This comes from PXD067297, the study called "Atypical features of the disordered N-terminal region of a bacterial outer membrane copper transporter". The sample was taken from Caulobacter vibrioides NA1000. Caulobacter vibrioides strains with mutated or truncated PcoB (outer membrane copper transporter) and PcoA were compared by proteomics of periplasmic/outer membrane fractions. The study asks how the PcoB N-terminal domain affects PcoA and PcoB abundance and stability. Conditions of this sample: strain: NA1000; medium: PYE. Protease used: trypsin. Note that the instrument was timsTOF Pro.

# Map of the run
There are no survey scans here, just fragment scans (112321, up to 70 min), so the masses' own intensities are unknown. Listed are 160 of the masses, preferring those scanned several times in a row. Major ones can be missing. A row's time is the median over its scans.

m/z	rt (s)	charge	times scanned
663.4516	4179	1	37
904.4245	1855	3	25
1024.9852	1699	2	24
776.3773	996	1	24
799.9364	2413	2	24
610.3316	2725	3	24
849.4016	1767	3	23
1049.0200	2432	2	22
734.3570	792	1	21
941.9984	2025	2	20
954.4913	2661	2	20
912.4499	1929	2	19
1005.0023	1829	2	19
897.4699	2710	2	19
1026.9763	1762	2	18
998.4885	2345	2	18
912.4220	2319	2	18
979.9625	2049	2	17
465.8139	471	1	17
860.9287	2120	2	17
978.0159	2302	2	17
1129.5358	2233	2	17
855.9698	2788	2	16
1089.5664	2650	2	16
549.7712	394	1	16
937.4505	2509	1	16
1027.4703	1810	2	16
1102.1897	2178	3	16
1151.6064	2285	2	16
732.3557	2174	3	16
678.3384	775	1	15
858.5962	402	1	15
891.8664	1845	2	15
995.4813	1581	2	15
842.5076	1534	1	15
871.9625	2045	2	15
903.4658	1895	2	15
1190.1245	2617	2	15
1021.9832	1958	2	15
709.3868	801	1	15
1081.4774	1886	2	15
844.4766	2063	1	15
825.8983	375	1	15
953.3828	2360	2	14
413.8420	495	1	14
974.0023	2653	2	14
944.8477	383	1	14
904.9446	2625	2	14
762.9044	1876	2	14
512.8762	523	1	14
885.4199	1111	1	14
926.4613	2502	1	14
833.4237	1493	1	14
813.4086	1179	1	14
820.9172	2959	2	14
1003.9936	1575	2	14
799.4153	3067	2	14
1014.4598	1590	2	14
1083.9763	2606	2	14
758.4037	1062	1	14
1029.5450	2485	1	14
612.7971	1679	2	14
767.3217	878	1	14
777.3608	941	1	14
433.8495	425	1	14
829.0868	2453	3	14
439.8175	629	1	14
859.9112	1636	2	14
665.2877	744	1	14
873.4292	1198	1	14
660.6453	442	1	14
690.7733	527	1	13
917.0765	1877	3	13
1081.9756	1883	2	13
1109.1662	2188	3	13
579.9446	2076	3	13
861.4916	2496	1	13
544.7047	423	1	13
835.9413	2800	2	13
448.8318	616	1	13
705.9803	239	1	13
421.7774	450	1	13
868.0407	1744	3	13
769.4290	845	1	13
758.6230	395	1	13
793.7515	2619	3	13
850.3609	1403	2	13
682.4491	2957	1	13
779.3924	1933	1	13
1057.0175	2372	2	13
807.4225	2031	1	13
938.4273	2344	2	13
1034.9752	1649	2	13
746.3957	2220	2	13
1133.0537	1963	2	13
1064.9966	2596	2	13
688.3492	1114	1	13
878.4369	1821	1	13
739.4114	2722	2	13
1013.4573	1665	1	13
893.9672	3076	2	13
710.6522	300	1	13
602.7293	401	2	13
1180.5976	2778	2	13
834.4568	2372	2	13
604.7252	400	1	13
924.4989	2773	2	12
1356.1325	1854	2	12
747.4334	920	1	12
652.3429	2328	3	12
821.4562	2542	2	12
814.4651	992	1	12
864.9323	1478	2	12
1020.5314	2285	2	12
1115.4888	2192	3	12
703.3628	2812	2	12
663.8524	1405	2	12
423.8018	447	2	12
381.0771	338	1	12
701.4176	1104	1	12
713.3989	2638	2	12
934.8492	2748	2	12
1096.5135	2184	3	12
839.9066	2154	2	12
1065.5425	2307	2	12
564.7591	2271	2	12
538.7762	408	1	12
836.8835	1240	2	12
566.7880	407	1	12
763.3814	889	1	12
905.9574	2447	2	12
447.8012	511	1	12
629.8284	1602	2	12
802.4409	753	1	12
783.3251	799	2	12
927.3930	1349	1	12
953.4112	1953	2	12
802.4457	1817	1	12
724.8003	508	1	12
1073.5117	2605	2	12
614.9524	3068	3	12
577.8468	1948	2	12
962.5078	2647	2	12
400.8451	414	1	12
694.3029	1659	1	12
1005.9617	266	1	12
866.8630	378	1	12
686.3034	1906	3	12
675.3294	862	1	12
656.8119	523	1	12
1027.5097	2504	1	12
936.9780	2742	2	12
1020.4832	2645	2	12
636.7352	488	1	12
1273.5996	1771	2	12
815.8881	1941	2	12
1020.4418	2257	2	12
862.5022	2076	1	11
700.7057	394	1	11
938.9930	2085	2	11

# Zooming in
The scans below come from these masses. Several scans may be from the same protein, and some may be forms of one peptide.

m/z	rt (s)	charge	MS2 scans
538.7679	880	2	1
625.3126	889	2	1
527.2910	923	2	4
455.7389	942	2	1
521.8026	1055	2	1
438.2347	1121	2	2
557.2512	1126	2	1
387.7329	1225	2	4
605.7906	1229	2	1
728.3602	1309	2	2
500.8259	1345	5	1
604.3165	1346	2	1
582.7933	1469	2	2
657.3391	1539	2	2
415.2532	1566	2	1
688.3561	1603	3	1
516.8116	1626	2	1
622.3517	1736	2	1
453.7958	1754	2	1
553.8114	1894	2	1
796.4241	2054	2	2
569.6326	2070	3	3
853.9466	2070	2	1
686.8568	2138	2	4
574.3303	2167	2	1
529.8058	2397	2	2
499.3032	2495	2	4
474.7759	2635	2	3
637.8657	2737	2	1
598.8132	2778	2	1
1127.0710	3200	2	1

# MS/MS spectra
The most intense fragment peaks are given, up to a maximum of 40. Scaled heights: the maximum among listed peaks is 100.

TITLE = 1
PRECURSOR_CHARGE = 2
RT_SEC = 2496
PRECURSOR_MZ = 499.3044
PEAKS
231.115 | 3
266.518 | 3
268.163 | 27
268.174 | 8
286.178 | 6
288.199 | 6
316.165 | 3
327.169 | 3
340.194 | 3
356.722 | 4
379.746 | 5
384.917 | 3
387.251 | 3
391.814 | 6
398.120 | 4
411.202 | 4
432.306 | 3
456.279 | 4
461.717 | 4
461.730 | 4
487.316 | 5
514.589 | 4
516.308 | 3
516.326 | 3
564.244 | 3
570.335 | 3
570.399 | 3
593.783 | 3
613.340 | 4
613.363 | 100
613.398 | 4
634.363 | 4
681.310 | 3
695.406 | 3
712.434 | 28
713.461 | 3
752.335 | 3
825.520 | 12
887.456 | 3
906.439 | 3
Proposed sequence: ATLVPLDLR, 99%
Source protein: Short chain dehydrogenase (CCNA_01728, A0A0H3C836)
Peak annotations: [(288.199, "y2"), (516.308, "y4"), (613.363, "y5"), (712.434, "y6"), (356.722, "y6²⁺"), (825.520, "y7"), (286.178, "b3"), (695.406, "y6-NH3"), (268.163, "b3-H2O")]

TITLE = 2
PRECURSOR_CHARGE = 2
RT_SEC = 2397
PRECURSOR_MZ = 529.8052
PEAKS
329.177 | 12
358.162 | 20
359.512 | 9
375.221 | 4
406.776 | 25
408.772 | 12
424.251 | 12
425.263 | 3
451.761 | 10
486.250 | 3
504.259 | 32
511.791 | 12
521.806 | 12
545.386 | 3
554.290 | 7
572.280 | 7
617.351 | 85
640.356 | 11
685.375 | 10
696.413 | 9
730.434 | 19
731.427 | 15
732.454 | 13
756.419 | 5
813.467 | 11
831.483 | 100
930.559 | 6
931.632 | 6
Proposed sequence: GAVTLIEDLK, 99%
Source protein: 4-hydroxy-3-methylbut-2-enyl diphosphate reductase (ispH, Q9A345)
Peak annotations: [(375.221, "y3"), (504.259, "y4"), (617.351, "y5"), (730.434, "y6"), (831.483, "y7"), (930.559, "y8"), (329.177, "b4"), (486.250, "y4-H2O"), (813.467, "y7-H2O"), (424.251, "b5-H2O"), (358.162, "IED internal")]

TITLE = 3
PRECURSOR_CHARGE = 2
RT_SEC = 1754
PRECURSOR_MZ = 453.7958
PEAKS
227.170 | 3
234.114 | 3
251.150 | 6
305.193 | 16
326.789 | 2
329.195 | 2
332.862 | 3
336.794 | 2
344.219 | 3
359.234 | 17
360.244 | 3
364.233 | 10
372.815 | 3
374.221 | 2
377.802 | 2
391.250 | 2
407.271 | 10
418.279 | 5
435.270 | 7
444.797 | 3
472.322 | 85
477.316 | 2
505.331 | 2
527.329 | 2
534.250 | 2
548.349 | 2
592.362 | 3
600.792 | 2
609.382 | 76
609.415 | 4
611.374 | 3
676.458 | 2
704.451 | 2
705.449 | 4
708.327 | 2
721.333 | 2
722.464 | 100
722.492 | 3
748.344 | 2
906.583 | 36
Proposed sequence: AILHLIAR, 99%
Source protein: Amidophosphoribosyltransferase (purF, A0A0H3C8U0)
Peak annotations: [(359.234, "y3"), (472.322, "y4"), (609.382, "y5"), (305.193, "y5²⁺"), (722.464, "y6"), (418.279, "y7²⁺"), (435.270, "b4"), (548.349, "b5"), (592.362, "y5-NH3"), (407.271, "a4"), (444.797, "prec-H2O²⁺"), (906.583, "prec"), (251.150, "LH internal"), (364.233, "ILH internal"), (477.316, "ILHL internal")]

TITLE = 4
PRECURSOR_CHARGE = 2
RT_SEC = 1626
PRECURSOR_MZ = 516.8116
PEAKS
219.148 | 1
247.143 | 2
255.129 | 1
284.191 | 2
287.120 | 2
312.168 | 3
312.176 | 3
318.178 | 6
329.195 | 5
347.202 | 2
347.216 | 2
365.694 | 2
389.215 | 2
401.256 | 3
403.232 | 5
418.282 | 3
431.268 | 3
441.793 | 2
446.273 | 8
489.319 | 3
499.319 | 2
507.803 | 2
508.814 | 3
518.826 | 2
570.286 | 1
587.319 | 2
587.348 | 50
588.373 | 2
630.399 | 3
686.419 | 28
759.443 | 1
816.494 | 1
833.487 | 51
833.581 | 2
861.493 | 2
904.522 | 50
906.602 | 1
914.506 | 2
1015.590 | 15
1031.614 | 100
Proposed sequence: KAFVALVER, 99%
Source protein: 4-hydroxy-tetrahydrodipicolinate synthase (dapA, Q9A900)
Peak annotations: [(403.232, "y3"), (587.348, "y5"), (686.419, "y6"), (833.487, "y7"), (904.522, "y8"), (347.202, "b3"), (446.273, "b4"), (630.399, "b6"), (329.195, "b3-H2O"), (418.282, "a4"), (507.803, "prec-H2O²⁺"), (219.148, "FV-CO internal"), (247.143, "FV internal"), (318.178, "AFV internal"), (389.215, "AFVA internal")]

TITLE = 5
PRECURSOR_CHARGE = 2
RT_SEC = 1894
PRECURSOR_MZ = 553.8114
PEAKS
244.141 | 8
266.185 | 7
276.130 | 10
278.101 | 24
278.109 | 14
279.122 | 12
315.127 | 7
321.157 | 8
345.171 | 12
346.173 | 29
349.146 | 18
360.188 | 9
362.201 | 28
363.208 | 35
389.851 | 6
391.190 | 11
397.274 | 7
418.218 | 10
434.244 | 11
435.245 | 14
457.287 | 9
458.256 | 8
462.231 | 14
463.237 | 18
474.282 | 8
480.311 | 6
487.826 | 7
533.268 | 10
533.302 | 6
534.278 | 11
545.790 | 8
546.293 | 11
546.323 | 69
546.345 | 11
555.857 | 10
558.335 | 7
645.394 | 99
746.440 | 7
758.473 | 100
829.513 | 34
Proposed sequence: GGYALVAITNK, 75%; alternatively GGYALVALTNK, 20%
Leucine and isoleucine cannot be told apart here.
Source protein: Amidophosphoribosyltransferase (purF, A0A0H3C8U0)
Peak annotations for the leading candidate: [(362.201, "y3"), (546.323, "y5"), (645.394, "y6"), (758.473, "y7"), (829.513, "y8"), (278.109, "b3"), (349.146, "b4"), (462.231, "b5"), (345.171, "y3-NH3"), (458.256, "y4-NH3"), (321.157, "a4")]

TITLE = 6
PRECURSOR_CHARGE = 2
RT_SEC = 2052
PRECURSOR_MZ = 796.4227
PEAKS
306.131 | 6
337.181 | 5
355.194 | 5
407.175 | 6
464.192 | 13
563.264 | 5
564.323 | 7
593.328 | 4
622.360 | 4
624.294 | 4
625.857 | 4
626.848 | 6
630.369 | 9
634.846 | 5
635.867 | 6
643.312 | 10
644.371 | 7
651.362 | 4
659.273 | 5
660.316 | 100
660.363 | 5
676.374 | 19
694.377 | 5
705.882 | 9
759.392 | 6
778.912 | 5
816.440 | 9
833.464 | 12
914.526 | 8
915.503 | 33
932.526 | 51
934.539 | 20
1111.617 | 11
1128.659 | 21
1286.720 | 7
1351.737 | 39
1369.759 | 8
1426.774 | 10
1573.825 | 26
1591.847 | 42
Proposed sequence: QIAGGVHGLVPVGTTGE, 90%
Source protein: 4-hydroxy-tetrahydrodipicolinate synthase (dapA, Q9A900)
Peak annotations: [(306.131, "y3"), (407.175, "y4"), (464.192, "y5"), (563.264, "y6"), (660.316, "y7"), (759.392, "y8"), (833.464, "b9"), (932.526, "b10"), (1128.659, "b12"), (593.328, "b13²⁺"), (1286.720, "b14"), (694.377, "b15²⁺"), (816.440, "b9-NH3"), (914.526, "b10-H2O"), (915.503, "b10-NH3"), (1111.617, "b12-NH3"), (634.846, "b14-H2O²⁺"), (1369.759, "b15-H2O"), (1426.774, "b16-H2O"), (355.194, "PVGT internal")]

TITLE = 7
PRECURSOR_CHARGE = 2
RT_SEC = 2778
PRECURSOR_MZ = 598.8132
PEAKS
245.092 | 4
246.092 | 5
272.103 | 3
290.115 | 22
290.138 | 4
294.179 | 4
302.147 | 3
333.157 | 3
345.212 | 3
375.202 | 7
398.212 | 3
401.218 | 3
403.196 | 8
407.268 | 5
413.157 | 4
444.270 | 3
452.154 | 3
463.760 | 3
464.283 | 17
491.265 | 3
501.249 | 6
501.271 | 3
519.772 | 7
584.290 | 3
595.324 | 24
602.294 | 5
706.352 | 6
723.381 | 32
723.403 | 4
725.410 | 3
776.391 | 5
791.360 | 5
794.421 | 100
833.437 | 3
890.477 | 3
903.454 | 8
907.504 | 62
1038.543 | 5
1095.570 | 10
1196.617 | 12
Proposed sequence: TGMLAQMGIFK, 99%
Source protein: Cytochrome c oxidase subunit 1 (coxA, A0A0H3CDH9)
Peak annotations: [(294.179, "y2"), (407.268, "y3"), (464.283, "y4"), (595.324, "y5"), (723.381, "y6"), (794.421, "y7"), (907.504, "y8"), (1038.543, "y9"), (519.772, "y9²⁺"), (1095.570, "y10"), (290.115, "b3"), (403.196, "b4"), (602.294, "b6"), (706.352, "y6-NH3"), (890.477, "y8-NH3"), (272.103, "b3-H2O"), (584.290, "b6-H2O"), (375.202, "a4"), (1196.617, "prec")]

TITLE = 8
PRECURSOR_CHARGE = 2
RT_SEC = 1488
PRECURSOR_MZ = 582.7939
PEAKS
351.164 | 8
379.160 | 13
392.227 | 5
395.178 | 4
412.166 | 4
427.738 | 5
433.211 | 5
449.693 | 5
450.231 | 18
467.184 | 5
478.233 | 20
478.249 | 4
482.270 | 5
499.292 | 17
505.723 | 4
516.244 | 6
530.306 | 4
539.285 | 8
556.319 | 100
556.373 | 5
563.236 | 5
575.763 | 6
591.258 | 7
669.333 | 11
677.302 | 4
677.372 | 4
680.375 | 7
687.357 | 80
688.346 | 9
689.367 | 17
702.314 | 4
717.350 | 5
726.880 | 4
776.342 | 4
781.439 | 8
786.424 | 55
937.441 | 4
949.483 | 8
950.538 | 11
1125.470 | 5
Proposed sequence: SGAYVMGPQVR, 99%
Source protein: 3-amino-5-hydroxybenzoic acid synthase family (CCNA_03726, A0A0H3CCY7)
Peak annotations: [(499.292, "y4"), (556.319, "y5"), (687.357, "y6"), (786.424, "y7"), (949.483, "y8"), (539.285, "y10²⁺"), (379.160, "b4"), (478.233, "b5"), (482.270, "y4-NH3"), (591.258, "b6-H2O"), (351.164, "a4"), (450.231, "a5")]

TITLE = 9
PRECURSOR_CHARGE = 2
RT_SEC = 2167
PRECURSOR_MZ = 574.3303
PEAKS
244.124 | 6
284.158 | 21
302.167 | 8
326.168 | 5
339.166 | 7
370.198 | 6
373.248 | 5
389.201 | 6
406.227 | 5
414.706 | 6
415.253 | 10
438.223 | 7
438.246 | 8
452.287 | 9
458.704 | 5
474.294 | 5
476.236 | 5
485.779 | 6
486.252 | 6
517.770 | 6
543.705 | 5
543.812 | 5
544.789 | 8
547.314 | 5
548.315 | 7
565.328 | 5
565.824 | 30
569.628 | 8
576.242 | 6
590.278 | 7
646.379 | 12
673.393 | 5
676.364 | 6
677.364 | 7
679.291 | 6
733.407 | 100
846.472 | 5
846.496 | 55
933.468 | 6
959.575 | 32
Proposed sequence: TSIISVQ[+0.9840]GLTK, 95%
Source protein: ABC transporter ATP-binding protein (CCNA_03483, A0A0H3CCD9)
Peak annotations: [(547.314, "y5"), (646.379, "y6"), (733.407, "y7"), (846.496, "y8"), (959.575, "y9"), (302.167, "b3"), (415.253, "b4"), (284.158, "b3-H2O"), (565.328, "prec-H2O²⁺"), (565.824, "prec-NH3²⁺")]

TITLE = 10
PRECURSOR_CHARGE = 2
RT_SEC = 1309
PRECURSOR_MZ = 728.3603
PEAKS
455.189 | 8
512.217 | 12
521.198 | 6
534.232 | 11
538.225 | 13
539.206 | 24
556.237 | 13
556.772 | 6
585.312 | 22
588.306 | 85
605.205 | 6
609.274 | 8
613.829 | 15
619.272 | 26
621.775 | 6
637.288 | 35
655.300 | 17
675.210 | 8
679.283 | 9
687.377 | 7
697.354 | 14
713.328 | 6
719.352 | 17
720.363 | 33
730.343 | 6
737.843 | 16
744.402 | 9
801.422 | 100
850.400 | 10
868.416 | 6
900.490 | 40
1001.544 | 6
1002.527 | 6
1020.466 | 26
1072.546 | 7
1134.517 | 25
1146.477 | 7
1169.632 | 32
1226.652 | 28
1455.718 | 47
Proposed sequence: DNGPATVGGVPTGASR, 99%
Source protein: TonB-dependent receptor (CCNA_03263, A0A0H3CCQ2)
Peak annotations: [(588.306, "y6"), (687.377, "y7"), (744.402, "y8"), (801.422, "y9"), (900.490, "y10"), (1001.544, "y11"), (1169.632, "y13"), (585.312, "y13²⁺"), (1226.652, "y14"), (613.829, "y14²⁺"), (455.189, "b5"), (556.237, "b6"), (655.300, "b7"), (868.416, "b10"), (538.225, "b6-H2O"), (539.206, "b6-NH3"), (637.288, "b7-H2O"), (850.400, "b10-H2O"), (719.352, "prec-H2O²⁺"), (1455.718, "prec")]

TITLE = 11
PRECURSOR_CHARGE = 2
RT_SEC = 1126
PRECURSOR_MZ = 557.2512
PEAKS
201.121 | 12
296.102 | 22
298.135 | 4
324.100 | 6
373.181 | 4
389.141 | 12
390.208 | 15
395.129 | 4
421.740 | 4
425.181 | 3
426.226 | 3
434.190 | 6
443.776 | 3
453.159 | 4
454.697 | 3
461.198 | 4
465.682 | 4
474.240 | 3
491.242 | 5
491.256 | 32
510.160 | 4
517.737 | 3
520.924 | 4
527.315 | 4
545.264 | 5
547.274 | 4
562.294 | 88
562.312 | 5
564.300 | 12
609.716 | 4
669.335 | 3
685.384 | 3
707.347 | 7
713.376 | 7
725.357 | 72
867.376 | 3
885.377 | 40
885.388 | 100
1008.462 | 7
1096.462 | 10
Proposed sequence: DIC[+57.0215]YATTNR, 99%
Source protein: 4-hydroxy-3-methylbut-2-enyl diphosphate reductase (ispH, Q9A345)
Peak annotations: [(390.208, "y3"), (491.256, "y4"), (562.294, "y5"), (725.357, "y6"), (885.388, "y7"), (373.181, "y3-NH3"), (545.264, "y5-NH3"), (707.347, "y6-H2O"), (867.376, "y7-H2O"), (434.190, "y7-H2O²⁺"), (201.121, "a2"), (324.100, "C[+57.0215]Y internal")]

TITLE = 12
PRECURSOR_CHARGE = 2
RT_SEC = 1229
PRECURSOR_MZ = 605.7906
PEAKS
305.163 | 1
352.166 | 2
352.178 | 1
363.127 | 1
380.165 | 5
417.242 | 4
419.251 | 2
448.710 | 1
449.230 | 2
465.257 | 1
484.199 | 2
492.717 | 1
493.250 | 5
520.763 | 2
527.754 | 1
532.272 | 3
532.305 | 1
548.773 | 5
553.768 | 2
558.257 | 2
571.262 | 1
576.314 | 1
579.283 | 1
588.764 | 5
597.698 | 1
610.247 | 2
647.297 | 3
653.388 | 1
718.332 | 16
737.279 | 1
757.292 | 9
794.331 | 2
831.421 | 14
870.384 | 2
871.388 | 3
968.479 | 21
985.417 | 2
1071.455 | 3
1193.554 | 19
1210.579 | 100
Proposed sequence: NGAHLADDLER, 99%
Source protein: Omega-aminotransferase (aptA, Q9A3Q9)
Peak annotations: [(417.242, "y3"), (532.272, "y4"), (647.297, "y5"), (718.332, "y6"), (831.421, "y7"), (968.479, "y8"), (548.773, "y10²⁺"), (380.165, "b4"), (493.250, "b5"), (794.331, "b8"), (465.257, "a5"), (1210.579, "prec")]

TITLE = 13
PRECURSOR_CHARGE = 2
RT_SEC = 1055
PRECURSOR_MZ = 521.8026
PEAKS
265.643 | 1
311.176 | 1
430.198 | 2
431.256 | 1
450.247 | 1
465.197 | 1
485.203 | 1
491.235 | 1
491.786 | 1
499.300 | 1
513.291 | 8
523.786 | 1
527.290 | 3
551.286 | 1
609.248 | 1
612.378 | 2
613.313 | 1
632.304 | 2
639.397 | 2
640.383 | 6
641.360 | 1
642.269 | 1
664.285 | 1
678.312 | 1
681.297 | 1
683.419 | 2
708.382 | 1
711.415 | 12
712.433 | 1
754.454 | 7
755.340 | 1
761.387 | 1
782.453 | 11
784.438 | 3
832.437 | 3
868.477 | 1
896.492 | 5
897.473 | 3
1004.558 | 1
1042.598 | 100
Proposed sequence: REQLLAANK, 95%
Source protein: Amidophosphoribosyltransferase (purF, A0A0H3C8U0)
Peak annotations: [(527.290, "b4"), (640.383, "b5"), (711.415, "b6"), (782.453, "b7"), (896.492, "b8"), (612.378, "y6-NH3"), (868.477, "y8-H2O"), (499.300, "a4"), (683.419, "a6"), (754.454, "a7"), (513.291, "prec-NH3²⁺"), (1042.598, "prec")]

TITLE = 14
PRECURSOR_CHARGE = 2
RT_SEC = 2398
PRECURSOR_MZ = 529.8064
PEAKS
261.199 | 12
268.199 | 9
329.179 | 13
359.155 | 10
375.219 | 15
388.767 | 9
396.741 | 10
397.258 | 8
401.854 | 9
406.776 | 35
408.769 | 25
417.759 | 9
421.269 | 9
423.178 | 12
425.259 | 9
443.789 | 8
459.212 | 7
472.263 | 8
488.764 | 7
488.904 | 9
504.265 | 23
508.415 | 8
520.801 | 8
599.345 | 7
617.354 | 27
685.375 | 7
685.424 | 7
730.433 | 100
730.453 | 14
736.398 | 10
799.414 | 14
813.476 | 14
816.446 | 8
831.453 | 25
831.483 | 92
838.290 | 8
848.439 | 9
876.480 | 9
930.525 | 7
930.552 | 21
The same precursor as scan 2 and at about the same time. Recurring here: that scan's b4, y3, y4, y5, y6, y7 and y8.
Proposed sequence: GAVTLIEDLK, 99%
Source protein: 4-hydroxy-3-methylbut-2-enyl diphosphate reductase (ispH, Q9A345)
Peak annotations: [(375.219, "y3"), (504.265, "y4"), (617.354, "y5"), (730.433, "y6"), (831.483, "y7"), (930.552, "y8"), (329.179, "b4"), (799.414, "b8"), (599.345, "y5-H2O"), (813.476, "y7-H2O"), (520.801, "prec-H2O²⁺")]

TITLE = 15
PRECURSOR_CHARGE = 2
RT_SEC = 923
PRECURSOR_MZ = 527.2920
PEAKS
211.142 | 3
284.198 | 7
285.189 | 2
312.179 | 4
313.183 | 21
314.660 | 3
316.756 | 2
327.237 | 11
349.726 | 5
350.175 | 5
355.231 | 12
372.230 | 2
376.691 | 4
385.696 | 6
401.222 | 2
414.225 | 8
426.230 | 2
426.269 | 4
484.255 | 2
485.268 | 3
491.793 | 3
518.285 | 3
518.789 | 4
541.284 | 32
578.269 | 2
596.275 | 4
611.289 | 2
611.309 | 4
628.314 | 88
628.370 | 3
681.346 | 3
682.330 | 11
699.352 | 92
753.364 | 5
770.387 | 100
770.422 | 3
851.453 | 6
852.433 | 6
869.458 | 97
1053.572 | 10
Proposed sequence: AIVAASGATHR, 99%
Source protein: Aerobic-type carbon monoxide dehydrogenase, small subunit CoxS (CCNA_00022, A0A0H3C536)
Peak annotations: [(312.179, "y2"), (484.255, "y4"), (541.284, "y5"), (628.314, "y6"), (314.660, "y6²⁺"), (699.352, "y7"), (350.175, "y7²⁺"), (770.387, "y8"), (385.696, "y8²⁺"), (869.458, "y9"), (284.198, "b3"), (355.231, "b4"), (426.269, "b5"), (611.289, "y6-NH3"), (681.346, "y7-H2O"), (682.330, "y7-NH3"), (753.364, "y8-NH3"), (376.691, "y8-H2O²⁺"), (851.453, "y9-H2O"), (852.433, "y9-NH3"), (426.230, "y9-H2O²⁺"), (327.237, "a4"), (518.285, "prec-H2O²⁺"), (1053.572, "prec")]

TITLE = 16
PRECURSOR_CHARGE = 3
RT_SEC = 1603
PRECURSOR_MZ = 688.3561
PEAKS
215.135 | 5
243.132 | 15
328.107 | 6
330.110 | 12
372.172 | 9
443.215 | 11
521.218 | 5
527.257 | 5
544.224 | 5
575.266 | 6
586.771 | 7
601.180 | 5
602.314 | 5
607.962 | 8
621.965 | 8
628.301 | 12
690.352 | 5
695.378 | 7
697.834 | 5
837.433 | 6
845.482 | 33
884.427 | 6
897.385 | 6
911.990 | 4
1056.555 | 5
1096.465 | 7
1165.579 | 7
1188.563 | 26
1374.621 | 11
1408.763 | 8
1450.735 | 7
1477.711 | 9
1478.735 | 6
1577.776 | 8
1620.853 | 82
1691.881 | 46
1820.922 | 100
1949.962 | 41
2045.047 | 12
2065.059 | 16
Proposed sequence: LEEAPDDRPVVFSAHGVPK, 60%
Source protein: 4-hydroxy-3-methylbut-2-enyl diphosphate reductase (ispH, Q9A345), if the peptide is right
Peak annotations: [(695.378, "y7"), (1408.763, "y13"), (1620.853, "y15"), (1691.881, "y16"), (1820.922, "y17"), (1949.962, "y18"), (243.132, "b2"), (372.172, "b3"), (443.215, "b4"), (837.433, "y16-H2O²⁺")]

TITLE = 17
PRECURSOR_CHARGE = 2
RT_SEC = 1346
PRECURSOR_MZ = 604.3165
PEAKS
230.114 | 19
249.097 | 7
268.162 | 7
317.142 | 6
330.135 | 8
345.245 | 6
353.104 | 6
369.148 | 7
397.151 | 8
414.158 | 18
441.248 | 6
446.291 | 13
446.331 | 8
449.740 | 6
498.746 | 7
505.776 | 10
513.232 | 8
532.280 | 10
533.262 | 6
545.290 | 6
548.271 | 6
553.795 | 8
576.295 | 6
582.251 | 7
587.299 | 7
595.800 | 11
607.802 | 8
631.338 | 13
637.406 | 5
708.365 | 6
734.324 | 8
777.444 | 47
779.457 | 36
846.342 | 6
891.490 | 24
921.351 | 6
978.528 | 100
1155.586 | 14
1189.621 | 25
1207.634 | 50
Proposed sequence: TQSNPAYTVVK, 99%
Source protein: TonB-dependent receptor (CCNA_03263, A0A0H3CCQ2)
Peak annotations: [(345.245, "y3"), (446.291, "y4"), (777.444, "y7"), (891.490, "y8"), (978.528, "y9"), (553.795, "y10²⁺"), (230.114, "b2"), (317.142, "b3"), (545.290, "y10-NH3²⁺"), (414.158, "b4-NH3"), (582.251, "b6-NH3"), (846.342, "b8-NH3"), (595.800, "prec-NH3²⁺"), (631.338, "PAYTVV internal")]

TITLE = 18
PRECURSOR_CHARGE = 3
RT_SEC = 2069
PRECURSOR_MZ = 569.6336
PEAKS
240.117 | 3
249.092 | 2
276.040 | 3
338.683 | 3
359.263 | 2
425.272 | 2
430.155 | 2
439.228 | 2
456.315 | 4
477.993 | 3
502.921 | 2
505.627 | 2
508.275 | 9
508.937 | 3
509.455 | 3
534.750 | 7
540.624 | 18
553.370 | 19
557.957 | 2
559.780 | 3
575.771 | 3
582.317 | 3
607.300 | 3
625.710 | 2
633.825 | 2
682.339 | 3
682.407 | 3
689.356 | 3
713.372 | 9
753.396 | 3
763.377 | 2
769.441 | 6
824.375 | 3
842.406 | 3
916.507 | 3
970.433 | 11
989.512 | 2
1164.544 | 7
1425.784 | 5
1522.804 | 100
Proposed sequence: SPPPFHQFSEPPVIK, 99%
Source protein: Cytochrome c oxidase subunit 1 (coxA, A0A0H3CDH9)
Peak annotations: [(359.263, "y3"), (456.315, "y4"), (553.370, "y5"), (682.407, "y6"), (769.441, "y7"), (916.507, "y8"), (713.372, "y12²⁺"), (1522.804, "y13"), (540.624, "y14³⁺"), (582.317, "y10-H2O²⁺"), (753.396, "y13-NH3²⁺"), (439.228, "PPPF internal")]

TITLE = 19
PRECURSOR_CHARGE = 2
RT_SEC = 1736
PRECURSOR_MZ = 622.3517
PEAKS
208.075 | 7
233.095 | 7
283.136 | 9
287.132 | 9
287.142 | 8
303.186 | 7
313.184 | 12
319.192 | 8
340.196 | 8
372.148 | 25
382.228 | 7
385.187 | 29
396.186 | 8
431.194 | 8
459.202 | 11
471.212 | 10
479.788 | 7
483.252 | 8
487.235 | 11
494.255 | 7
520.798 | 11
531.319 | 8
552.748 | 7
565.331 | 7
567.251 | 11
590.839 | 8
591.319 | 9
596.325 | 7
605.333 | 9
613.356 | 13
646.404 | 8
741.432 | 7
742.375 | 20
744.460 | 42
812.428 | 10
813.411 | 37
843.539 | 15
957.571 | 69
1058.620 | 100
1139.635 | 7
Proposed sequence: NATGGVVNVITAK, 99%
Source protein: TonB-dependent receptor (CCNA_03263, A0A0H3CCQ2)
Peak annotations: [(319.192, "y3"), (744.460, "y7"), (843.539, "y8"), (957.571, "y10"), (1058.620, "y11"), (565.331, "y12²⁺"), (287.132, "b3"), (812.428, "b9"), (613.356, "prec-H2O²⁺"), (313.184, "VVN internal")]

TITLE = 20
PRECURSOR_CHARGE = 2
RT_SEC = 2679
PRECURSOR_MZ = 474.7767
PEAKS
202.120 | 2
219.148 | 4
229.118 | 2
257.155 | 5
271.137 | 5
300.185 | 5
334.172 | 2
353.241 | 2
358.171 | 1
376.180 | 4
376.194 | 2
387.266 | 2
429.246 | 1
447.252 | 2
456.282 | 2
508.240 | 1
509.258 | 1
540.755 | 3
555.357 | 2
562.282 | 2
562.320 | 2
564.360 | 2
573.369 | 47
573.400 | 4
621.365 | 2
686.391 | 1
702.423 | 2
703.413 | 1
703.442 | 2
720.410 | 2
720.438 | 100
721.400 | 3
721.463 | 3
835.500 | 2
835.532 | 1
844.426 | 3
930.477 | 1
Proposed sequence: DIFVSLVR, 60%
Source protein: ABC transporter ATP-binding protein (CCNA_03483, A0A0H3CCD9), if the peptide is right
Peak annotations: [(387.266, "y3"), (573.369, "y5"), (720.438, "y6"), (229.118, "b2"), (376.194, "b3"), (562.282, "b5"), (555.357, "y5-H2O"), (702.423, "y6-H2O"), (703.413, "y6-NH3"), (358.171, "b3-H2O"), (334.172, "FVS internal")]

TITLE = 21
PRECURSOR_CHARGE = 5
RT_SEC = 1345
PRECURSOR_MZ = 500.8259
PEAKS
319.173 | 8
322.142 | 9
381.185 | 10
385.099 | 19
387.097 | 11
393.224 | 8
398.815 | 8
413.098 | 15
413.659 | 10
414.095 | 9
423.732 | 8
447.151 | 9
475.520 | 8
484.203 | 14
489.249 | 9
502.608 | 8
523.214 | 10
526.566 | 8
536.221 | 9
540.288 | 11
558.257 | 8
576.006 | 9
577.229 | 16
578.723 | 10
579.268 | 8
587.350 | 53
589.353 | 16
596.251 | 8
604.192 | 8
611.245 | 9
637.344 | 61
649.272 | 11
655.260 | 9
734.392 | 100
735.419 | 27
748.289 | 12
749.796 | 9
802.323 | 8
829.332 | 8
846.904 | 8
Proposed sequence: [+42.0106]-ASAADTHDHAHDDDHKPPFFAR, 55%
Source protein: Cytochrome c oxidase subunit 1 (coxA, A0A0H3CDH9), if the peptide is right
Peak annotations: [(393.224, "y3"), (540.288, "y4"), (637.344, "y5"), (319.173, "y5²⁺"), (734.392, "y6"), (381.185, "DHK internal"), (489.249, "PPFF internal")]

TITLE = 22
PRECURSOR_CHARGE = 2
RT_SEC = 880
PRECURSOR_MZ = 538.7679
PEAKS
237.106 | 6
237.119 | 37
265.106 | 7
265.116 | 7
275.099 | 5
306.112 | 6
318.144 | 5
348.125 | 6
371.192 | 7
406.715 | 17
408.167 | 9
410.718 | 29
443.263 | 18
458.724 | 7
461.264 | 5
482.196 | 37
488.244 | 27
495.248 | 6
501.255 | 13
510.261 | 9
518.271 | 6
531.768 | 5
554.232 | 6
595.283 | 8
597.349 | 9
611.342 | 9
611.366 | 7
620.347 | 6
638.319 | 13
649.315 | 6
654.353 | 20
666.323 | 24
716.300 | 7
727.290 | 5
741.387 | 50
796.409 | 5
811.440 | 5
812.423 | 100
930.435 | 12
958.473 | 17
Proposed sequence: TYASGHQ[+0.9840]ALK, 90%
Source protein: ABC transporter ATP-binding protein (CCNA_03483, A0A0H3CCD9)
Peak annotations: [(654.353, "y6"), (741.387, "y7"), (371.192, "y7²⁺"), (812.423, "y8"), (406.715, "y8²⁺"), (488.244, "y9²⁺"), (265.116, "b2"), (930.435, "b9"), (958.473, "y9-NH3"), (318.144, "b3-H2O"), (237.119, "a2")]

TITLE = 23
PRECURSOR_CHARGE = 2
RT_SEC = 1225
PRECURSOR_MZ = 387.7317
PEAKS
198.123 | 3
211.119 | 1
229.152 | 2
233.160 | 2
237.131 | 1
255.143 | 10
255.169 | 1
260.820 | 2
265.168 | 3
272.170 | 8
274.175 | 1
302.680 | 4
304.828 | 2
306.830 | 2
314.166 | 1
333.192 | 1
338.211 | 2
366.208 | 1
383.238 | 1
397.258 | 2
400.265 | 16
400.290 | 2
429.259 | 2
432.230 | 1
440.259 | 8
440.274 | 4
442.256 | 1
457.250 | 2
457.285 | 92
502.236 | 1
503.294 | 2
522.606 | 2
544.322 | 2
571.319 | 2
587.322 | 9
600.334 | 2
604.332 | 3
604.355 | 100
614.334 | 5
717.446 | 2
Proposed sequence: GLFGKPR, 99%
Source protein: ABC transporter ATP-binding protein (CCNA_03483, A0A0H3CCD9)
Peak annotations: [(272.170, "y2"), (400.265, "y3"), (457.285, "y4"), (604.355, "y5"), (302.680, "y5²⁺"), (717.446, "y6"), (503.294, "b5"), (255.143, "y2-NH3"), (383.238, "y3-NH3"), (440.259, "y4-NH3"), (587.322, "y5-NH3"), (333.192, "FGK internal")]

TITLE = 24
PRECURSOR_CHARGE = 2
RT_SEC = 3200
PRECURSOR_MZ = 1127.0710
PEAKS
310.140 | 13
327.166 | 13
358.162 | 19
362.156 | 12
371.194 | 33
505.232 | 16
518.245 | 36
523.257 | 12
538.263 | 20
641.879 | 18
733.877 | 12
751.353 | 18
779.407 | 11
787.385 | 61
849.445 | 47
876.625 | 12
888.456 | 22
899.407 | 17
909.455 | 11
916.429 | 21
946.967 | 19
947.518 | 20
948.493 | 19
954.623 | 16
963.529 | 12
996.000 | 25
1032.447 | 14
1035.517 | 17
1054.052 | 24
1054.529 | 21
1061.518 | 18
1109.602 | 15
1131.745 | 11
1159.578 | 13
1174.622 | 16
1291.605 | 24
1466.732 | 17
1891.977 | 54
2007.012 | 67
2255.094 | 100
Proposed sequence: ALSHEPTILFLDEPTAGVDVE, 90%
Source protein: ABC transporter ATP-binding protein (CCNA_03483, A0A0H3CCD9)
Peak annotations: [(362.156, "y3"), (518.245, "y5"), (787.385, "y8"), (916.429, "y9"), (1291.605, "y12"), (538.263, "b5"), (849.445, "b8"), (1109.602, "b10"), (733.877, "b13²⁺"), (1891.977, "b18"), (2007.012, "b19"), (327.166, "PTAG internal"), (358.162, "LDE internal"), (371.194, "GVDV internal"), (505.232, "FLDE internal")]

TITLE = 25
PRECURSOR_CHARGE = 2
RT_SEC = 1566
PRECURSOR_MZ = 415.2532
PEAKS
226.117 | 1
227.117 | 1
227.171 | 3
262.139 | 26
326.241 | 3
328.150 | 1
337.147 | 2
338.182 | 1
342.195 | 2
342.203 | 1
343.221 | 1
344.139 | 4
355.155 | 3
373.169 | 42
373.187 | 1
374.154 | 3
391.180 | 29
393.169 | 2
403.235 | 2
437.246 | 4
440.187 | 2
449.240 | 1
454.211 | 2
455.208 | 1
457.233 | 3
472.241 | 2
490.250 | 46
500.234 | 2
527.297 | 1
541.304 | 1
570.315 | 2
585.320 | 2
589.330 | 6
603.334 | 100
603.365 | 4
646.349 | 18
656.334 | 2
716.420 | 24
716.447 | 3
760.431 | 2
Proposed sequence: IILVEDK, 99%
Source protein: ABC transporter ATP-binding protein (CCNA_03483, A0A0H3CCD9)
Peak annotations: [(262.139, "y2"), (391.180, "y3"), (490.250, "y4"), (603.334, "y5"), (716.420, "y6"), (227.171, "b2"), (373.169, "y3-H2O"), (374.154, "y3-NH3"), (472.241, "y4-H2O"), (585.320, "y5-H2O"), (326.241, "ILV internal"), (342.203, "LVE internal")]

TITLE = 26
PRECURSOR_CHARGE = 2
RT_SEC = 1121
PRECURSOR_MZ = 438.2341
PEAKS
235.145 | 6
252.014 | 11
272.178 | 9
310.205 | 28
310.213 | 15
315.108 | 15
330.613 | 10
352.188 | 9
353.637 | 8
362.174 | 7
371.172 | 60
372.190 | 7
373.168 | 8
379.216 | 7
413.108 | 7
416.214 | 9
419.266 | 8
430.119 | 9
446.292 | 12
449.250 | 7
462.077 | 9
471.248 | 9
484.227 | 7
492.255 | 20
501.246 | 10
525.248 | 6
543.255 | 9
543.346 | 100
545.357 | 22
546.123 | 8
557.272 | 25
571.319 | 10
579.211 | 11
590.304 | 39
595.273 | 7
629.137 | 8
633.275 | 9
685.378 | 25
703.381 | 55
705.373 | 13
Proposed sequence: ATC[+57.0215]PLVSK, 95%
Source protein: 4-hydroxy-3-methylbut-2-enyl diphosphate reductase (ispH, Q9A345)
Peak annotations: [(446.292, "y4"), (543.346, "y5"), (272.178, "y5²⁺"), (703.381, "y6"), (352.188, "y6²⁺"), (543.255, "b5"), (685.378, "y6-H2O"), (315.108, "b3-H2O"), (525.248, "b5-H2O"), (310.213, "PLV internal"), (371.172, "C[+57.0215]PL internal")]

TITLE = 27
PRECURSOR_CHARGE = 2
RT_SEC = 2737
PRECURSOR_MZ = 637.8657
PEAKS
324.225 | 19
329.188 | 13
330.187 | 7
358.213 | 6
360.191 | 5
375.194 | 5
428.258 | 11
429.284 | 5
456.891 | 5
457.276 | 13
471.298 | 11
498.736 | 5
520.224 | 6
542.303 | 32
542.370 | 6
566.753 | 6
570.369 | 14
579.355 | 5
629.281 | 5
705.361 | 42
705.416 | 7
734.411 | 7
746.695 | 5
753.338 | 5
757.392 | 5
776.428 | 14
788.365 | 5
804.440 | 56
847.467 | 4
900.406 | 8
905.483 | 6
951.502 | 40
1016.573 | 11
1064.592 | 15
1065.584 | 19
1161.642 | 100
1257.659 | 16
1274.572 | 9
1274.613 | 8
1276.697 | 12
Proposed sequence: LPIFVYNVPGR, 99%
Source protein: 4-hydroxy-tetrahydrodipicolinate synthase (dapA, Q9A900)
Peak annotations: [(329.188, "y3"), (428.258, "y4"), (542.303, "y5"), (705.361, "y6"), (804.440, "y7"), (951.502, "y8"), (1064.592, "y9"), (1161.642, "y10"), (324.225, "b3"), (471.298, "b4"), (570.369, "b5"), (847.467, "b7"), (542.370, "a5"), (358.213, "PIF internal"), (457.276, "PIFV internal")]

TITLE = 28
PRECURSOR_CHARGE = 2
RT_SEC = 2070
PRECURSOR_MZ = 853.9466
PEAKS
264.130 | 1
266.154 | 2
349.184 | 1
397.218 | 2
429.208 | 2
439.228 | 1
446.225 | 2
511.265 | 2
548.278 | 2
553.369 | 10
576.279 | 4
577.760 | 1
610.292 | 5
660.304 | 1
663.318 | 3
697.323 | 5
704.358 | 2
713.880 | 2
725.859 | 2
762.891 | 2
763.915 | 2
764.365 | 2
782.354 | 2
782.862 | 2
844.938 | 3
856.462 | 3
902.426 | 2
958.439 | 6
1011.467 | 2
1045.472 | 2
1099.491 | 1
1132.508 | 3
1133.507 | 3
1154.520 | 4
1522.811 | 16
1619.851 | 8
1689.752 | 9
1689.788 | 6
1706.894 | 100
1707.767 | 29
Proposed sequence: SPPPFHQFSEPPVIK, 45%
Source protein: Cytochrome c oxidase subunit 1 (coxA, A0A0H3CDH9), if the peptide is right
Peak annotations: [(553.369, "y5"), (1522.811, "y13"), (1619.851, "y14"), (663.318, "b6"), (1154.520, "b10"), (577.760, "b10²⁺"), (264.130, "b3-H2O"), (844.938, "prec-H2O²⁺")]

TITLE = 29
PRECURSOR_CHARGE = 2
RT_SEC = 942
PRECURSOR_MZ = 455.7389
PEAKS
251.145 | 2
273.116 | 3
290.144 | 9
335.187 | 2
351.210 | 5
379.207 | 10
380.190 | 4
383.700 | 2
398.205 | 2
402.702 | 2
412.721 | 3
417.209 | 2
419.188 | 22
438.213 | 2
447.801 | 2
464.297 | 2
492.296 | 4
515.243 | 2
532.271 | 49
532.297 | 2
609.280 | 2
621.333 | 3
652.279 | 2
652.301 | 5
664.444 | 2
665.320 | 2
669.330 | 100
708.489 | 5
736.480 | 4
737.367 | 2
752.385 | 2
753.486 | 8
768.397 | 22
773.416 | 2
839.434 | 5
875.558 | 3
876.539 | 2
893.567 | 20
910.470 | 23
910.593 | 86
Proposed sequence: HAVALDER, 45%; alternatively HAVALEDR, 40%
The order of two neighbouring residues is in doubt.
Source protein: Potassium binding protein Kbp (CCNA_02779, A0A0H3C9Z0), if the peptide is right
Peak annotations for the leading candidate: [(419.188, "y3"), (532.271, "y4"), (773.416, "y7"), (379.207, "b4"), (492.296, "b5"), (515.243, "y4-NH3"), (464.297, "a5"), (910.470, "prec")]

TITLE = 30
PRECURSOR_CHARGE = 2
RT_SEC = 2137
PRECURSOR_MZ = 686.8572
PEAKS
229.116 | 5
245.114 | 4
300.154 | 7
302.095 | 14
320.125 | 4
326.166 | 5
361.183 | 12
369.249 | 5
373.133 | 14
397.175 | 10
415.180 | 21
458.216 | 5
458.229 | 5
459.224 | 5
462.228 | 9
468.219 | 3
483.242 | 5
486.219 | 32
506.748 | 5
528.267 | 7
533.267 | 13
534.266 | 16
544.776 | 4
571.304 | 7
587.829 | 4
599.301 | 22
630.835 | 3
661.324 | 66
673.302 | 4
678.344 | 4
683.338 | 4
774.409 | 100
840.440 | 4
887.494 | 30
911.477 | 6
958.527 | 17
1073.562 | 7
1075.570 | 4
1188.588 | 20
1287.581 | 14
Proposed sequence: ALDDAILQATGER, 99%
Source protein: Short chain dehydrogenase (CCNA_01728, A0A0H3C836)
Peak annotations: [(361.183, "y3"), (462.228, "y4"), (533.267, "y5"), (661.324, "y6"), (774.409, "y7"), (887.494, "y8"), (958.527, "y9"), (1073.562, "y10"), (1188.588, "y11"), (300.154, "b3"), (415.180, "b4"), (486.219, "b5"), (599.301, "b6"), (840.440, "b8"), (911.477, "b9"), (397.175, "b4-H2O"), (571.304, "a6"), (678.344, "prec-NH3²⁺"), (229.116, "LD internal"), (302.095, "DDA internal")]

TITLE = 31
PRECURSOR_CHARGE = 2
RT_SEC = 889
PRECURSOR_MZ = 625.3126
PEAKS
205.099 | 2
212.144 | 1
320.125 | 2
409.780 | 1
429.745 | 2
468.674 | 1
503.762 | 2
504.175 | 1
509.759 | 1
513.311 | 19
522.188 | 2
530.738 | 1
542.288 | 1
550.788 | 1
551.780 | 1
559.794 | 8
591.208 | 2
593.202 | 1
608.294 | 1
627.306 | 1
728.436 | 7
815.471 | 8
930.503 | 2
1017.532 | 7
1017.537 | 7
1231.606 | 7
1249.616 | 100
Proposed sequence: MTSDSSKPLAGR, 99%
Source protein: Short chain dehydrogenase (CCNA_01728, A0A0H3C836)
Peak annotations: [(513.311, "y5"), (728.436, "y7"), (815.471, "y8"), (930.503, "y9"), (1017.532, "y10"), (559.794, "y11²⁺"), (320.125, "b3"), (522.188, "b5"), (550.788, "y11-H2O²⁺"), (504.175, "b5-H2O"), (591.208, "b6-H2O"), (205.099, "a2"), (1249.616, "prec")]

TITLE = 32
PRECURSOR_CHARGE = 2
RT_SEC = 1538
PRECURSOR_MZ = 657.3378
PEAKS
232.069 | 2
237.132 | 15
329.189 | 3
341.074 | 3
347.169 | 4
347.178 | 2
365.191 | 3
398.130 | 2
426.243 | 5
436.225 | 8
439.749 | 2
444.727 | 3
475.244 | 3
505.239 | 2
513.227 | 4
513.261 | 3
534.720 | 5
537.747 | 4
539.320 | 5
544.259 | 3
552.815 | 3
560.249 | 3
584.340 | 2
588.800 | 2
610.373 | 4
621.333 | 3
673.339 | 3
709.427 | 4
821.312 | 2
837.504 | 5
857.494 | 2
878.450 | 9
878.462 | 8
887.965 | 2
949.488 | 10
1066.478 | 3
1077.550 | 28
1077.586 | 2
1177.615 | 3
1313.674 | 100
Proposed sequence: HVQAPYAQFPR, 60%
Source protein: 3-amino-5-hydroxybenzoic acid synthase family (CCNA_03726, A0A0H3CCY7), if the peptide is right
Peak annotations: [(878.450, "y7"), (949.488, "y8"), (475.244, "y8²⁺"), (1077.550, "y9"), (588.800, "y10²⁺"), (237.132, "b2"), (365.191, "b3"), (436.225, "b4"), (347.178, "b3-H2O"), (1313.674, "prec"), (347.169, "AQF internal")]

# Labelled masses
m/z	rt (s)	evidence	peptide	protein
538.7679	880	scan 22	TYASGHQ[+0.9840]ALK	ABC transporter ATP-binding protein (A0A0H3CCD9)
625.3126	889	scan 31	MTSDSSKPLAGR	Short chain dehydrogenase (A0A0H3C836)
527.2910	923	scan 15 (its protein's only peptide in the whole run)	AIVAASGATHR	Aerobic-type carbon monoxide dehydrogenase, small subunit CoxS (A0A0H3C536) (rests on one peptide)
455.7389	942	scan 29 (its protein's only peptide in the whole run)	HAVALDER (only a guess)	Potassium binding protein Kbp (A0A0H3C9Z0), if the peptide is right (rests on one peptide)
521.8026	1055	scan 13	REQLLAANK	purF
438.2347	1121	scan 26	ATC[+57.0215]PLVSK	ispH
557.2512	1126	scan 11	DIC[+57.0215]YATTNR	ispH
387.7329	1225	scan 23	GLFGKPR	ABC transporter ATP-binding protein (A0A0H3CCD9)
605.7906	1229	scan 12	NGAHLADDLER	aptA
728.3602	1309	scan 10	DNGPATVGGVPTGASR	TonB-dependent receptor (A0A0H3CCQ2)
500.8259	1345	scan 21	[+42.0106]-ASAADTHDHAHDDDHKPPFFAR (uncertain)	coxA, if the peptide is right
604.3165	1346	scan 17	TQSNPAYTVVK	TonB-dependent receptor (A0A0H3CCQ2)
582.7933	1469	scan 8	SGAYVMGPQVR	3-amino-5-hydroxybenzoic acid synthase family (A0A0H3CCY7)
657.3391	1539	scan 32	HVQAPYAQFPR (uncertain)	3-amino-5-hydroxybenzoic acid synthase family (A0A0H3CCY7), if the peptide is right
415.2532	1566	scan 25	IILVEDK	ABC transporter ATP-binding protein (A0A0H3CCD9)
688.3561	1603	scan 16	LEEAPDDRPVVFSAHGVPK (uncertain)	ispH, if the peptide is right
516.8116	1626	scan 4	KAFVALVER	dapA
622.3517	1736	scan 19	NATGGVVNVITAK	TonB-dependent receptor (A0A0H3CCQ2)
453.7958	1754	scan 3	AILHLIAR	purF
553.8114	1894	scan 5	GGYALVAITNK (I or L uncertain)	purF
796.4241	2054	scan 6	QIAGGVHGLVPVGTTGE	dapA
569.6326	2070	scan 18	SPPPFHQFSEPPVIK	coxA
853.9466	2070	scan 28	SPPPFHQFSEPPVIK (only a guess)	coxA, if the peptide is right
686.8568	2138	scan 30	ALDDAILQATGER	Short chain dehydrogenase (A0A0H3C836)
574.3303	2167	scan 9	TSIISVQ[+0.9840]GLTK	ABC transporter ATP-binding protein (A0A0H3CCD9)
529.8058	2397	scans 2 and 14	GAVTLIEDLK	ispH
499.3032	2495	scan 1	ATLVPLDLR	Short chain dehydrogenase (A0A0H3C836)
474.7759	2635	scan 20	DIFVSLVR (uncertain)	ABC transporter ATP-binding protein (A0A0H3CCD9), if the peptide is right
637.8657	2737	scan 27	LPIFVYNVPGR	dapA
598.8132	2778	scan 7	TGMLAQMGIFK	coxA
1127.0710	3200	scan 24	ALSHEPTILFLDEPTAGVDVE	ABC transporter ATP-binding protein (A0A0H3CCD9)

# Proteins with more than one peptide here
- Scans 1, 30 and 31: 3 peptides of Short chain dehydrogenase (CCNA_01728, A0A0H3C836). These scans cover residues 1-12 and 50-71 of its 251 residues.
- Scans 2, 11, 14 and 26: 3 peptides of 4-hydroxy-3-methylbut-2-enyl diphosphate reductase (ispH, Q9A345). These scans cover residues 104-111, 147-156 and 203-211 of its 319 residues. Scan 16 may belong here too.
- Scans 3, 5 and 13: 3 peptides of Amidophosphoribosyltransferase (purF, A0A0H3C8U0). These scans cover residues 157-164, 183-193 and 418-426 of its 500 residues.
- Scans 4, 6 and 27: 3 peptides of 4-hydroxy-tetrahydrodipicolinate synthase (dapA, Q9A900). These scans cover residues 25-50 and 131-141 of its 294 residues.
- Scans 7 and 18: 2 peptides of Cytochrome c oxidase subunit 1 (coxA, A0A0H3CDH9). These scans cover residues 70-80 and 533-547 of its 552 residues. Scans 21 and 28 may belong here too.
- Scans 9, 22, 23, 24 and 25: 5 peptides of ABC transporter ATP-binding protein (CCNA_03483, A0A0H3CCD9). These scans cover residues 8-28, 110-116, 154-174 and 218-224 of its 314 residues. Scan 20 may belong here too.
- Scans 10, 17 and 19: 3 peptides of TonB-dependent receptor (CCNA_03263, A0A0H3CCQ2). These scans cover residues 153-165, 269-284 and 722-732 of its 937 residues.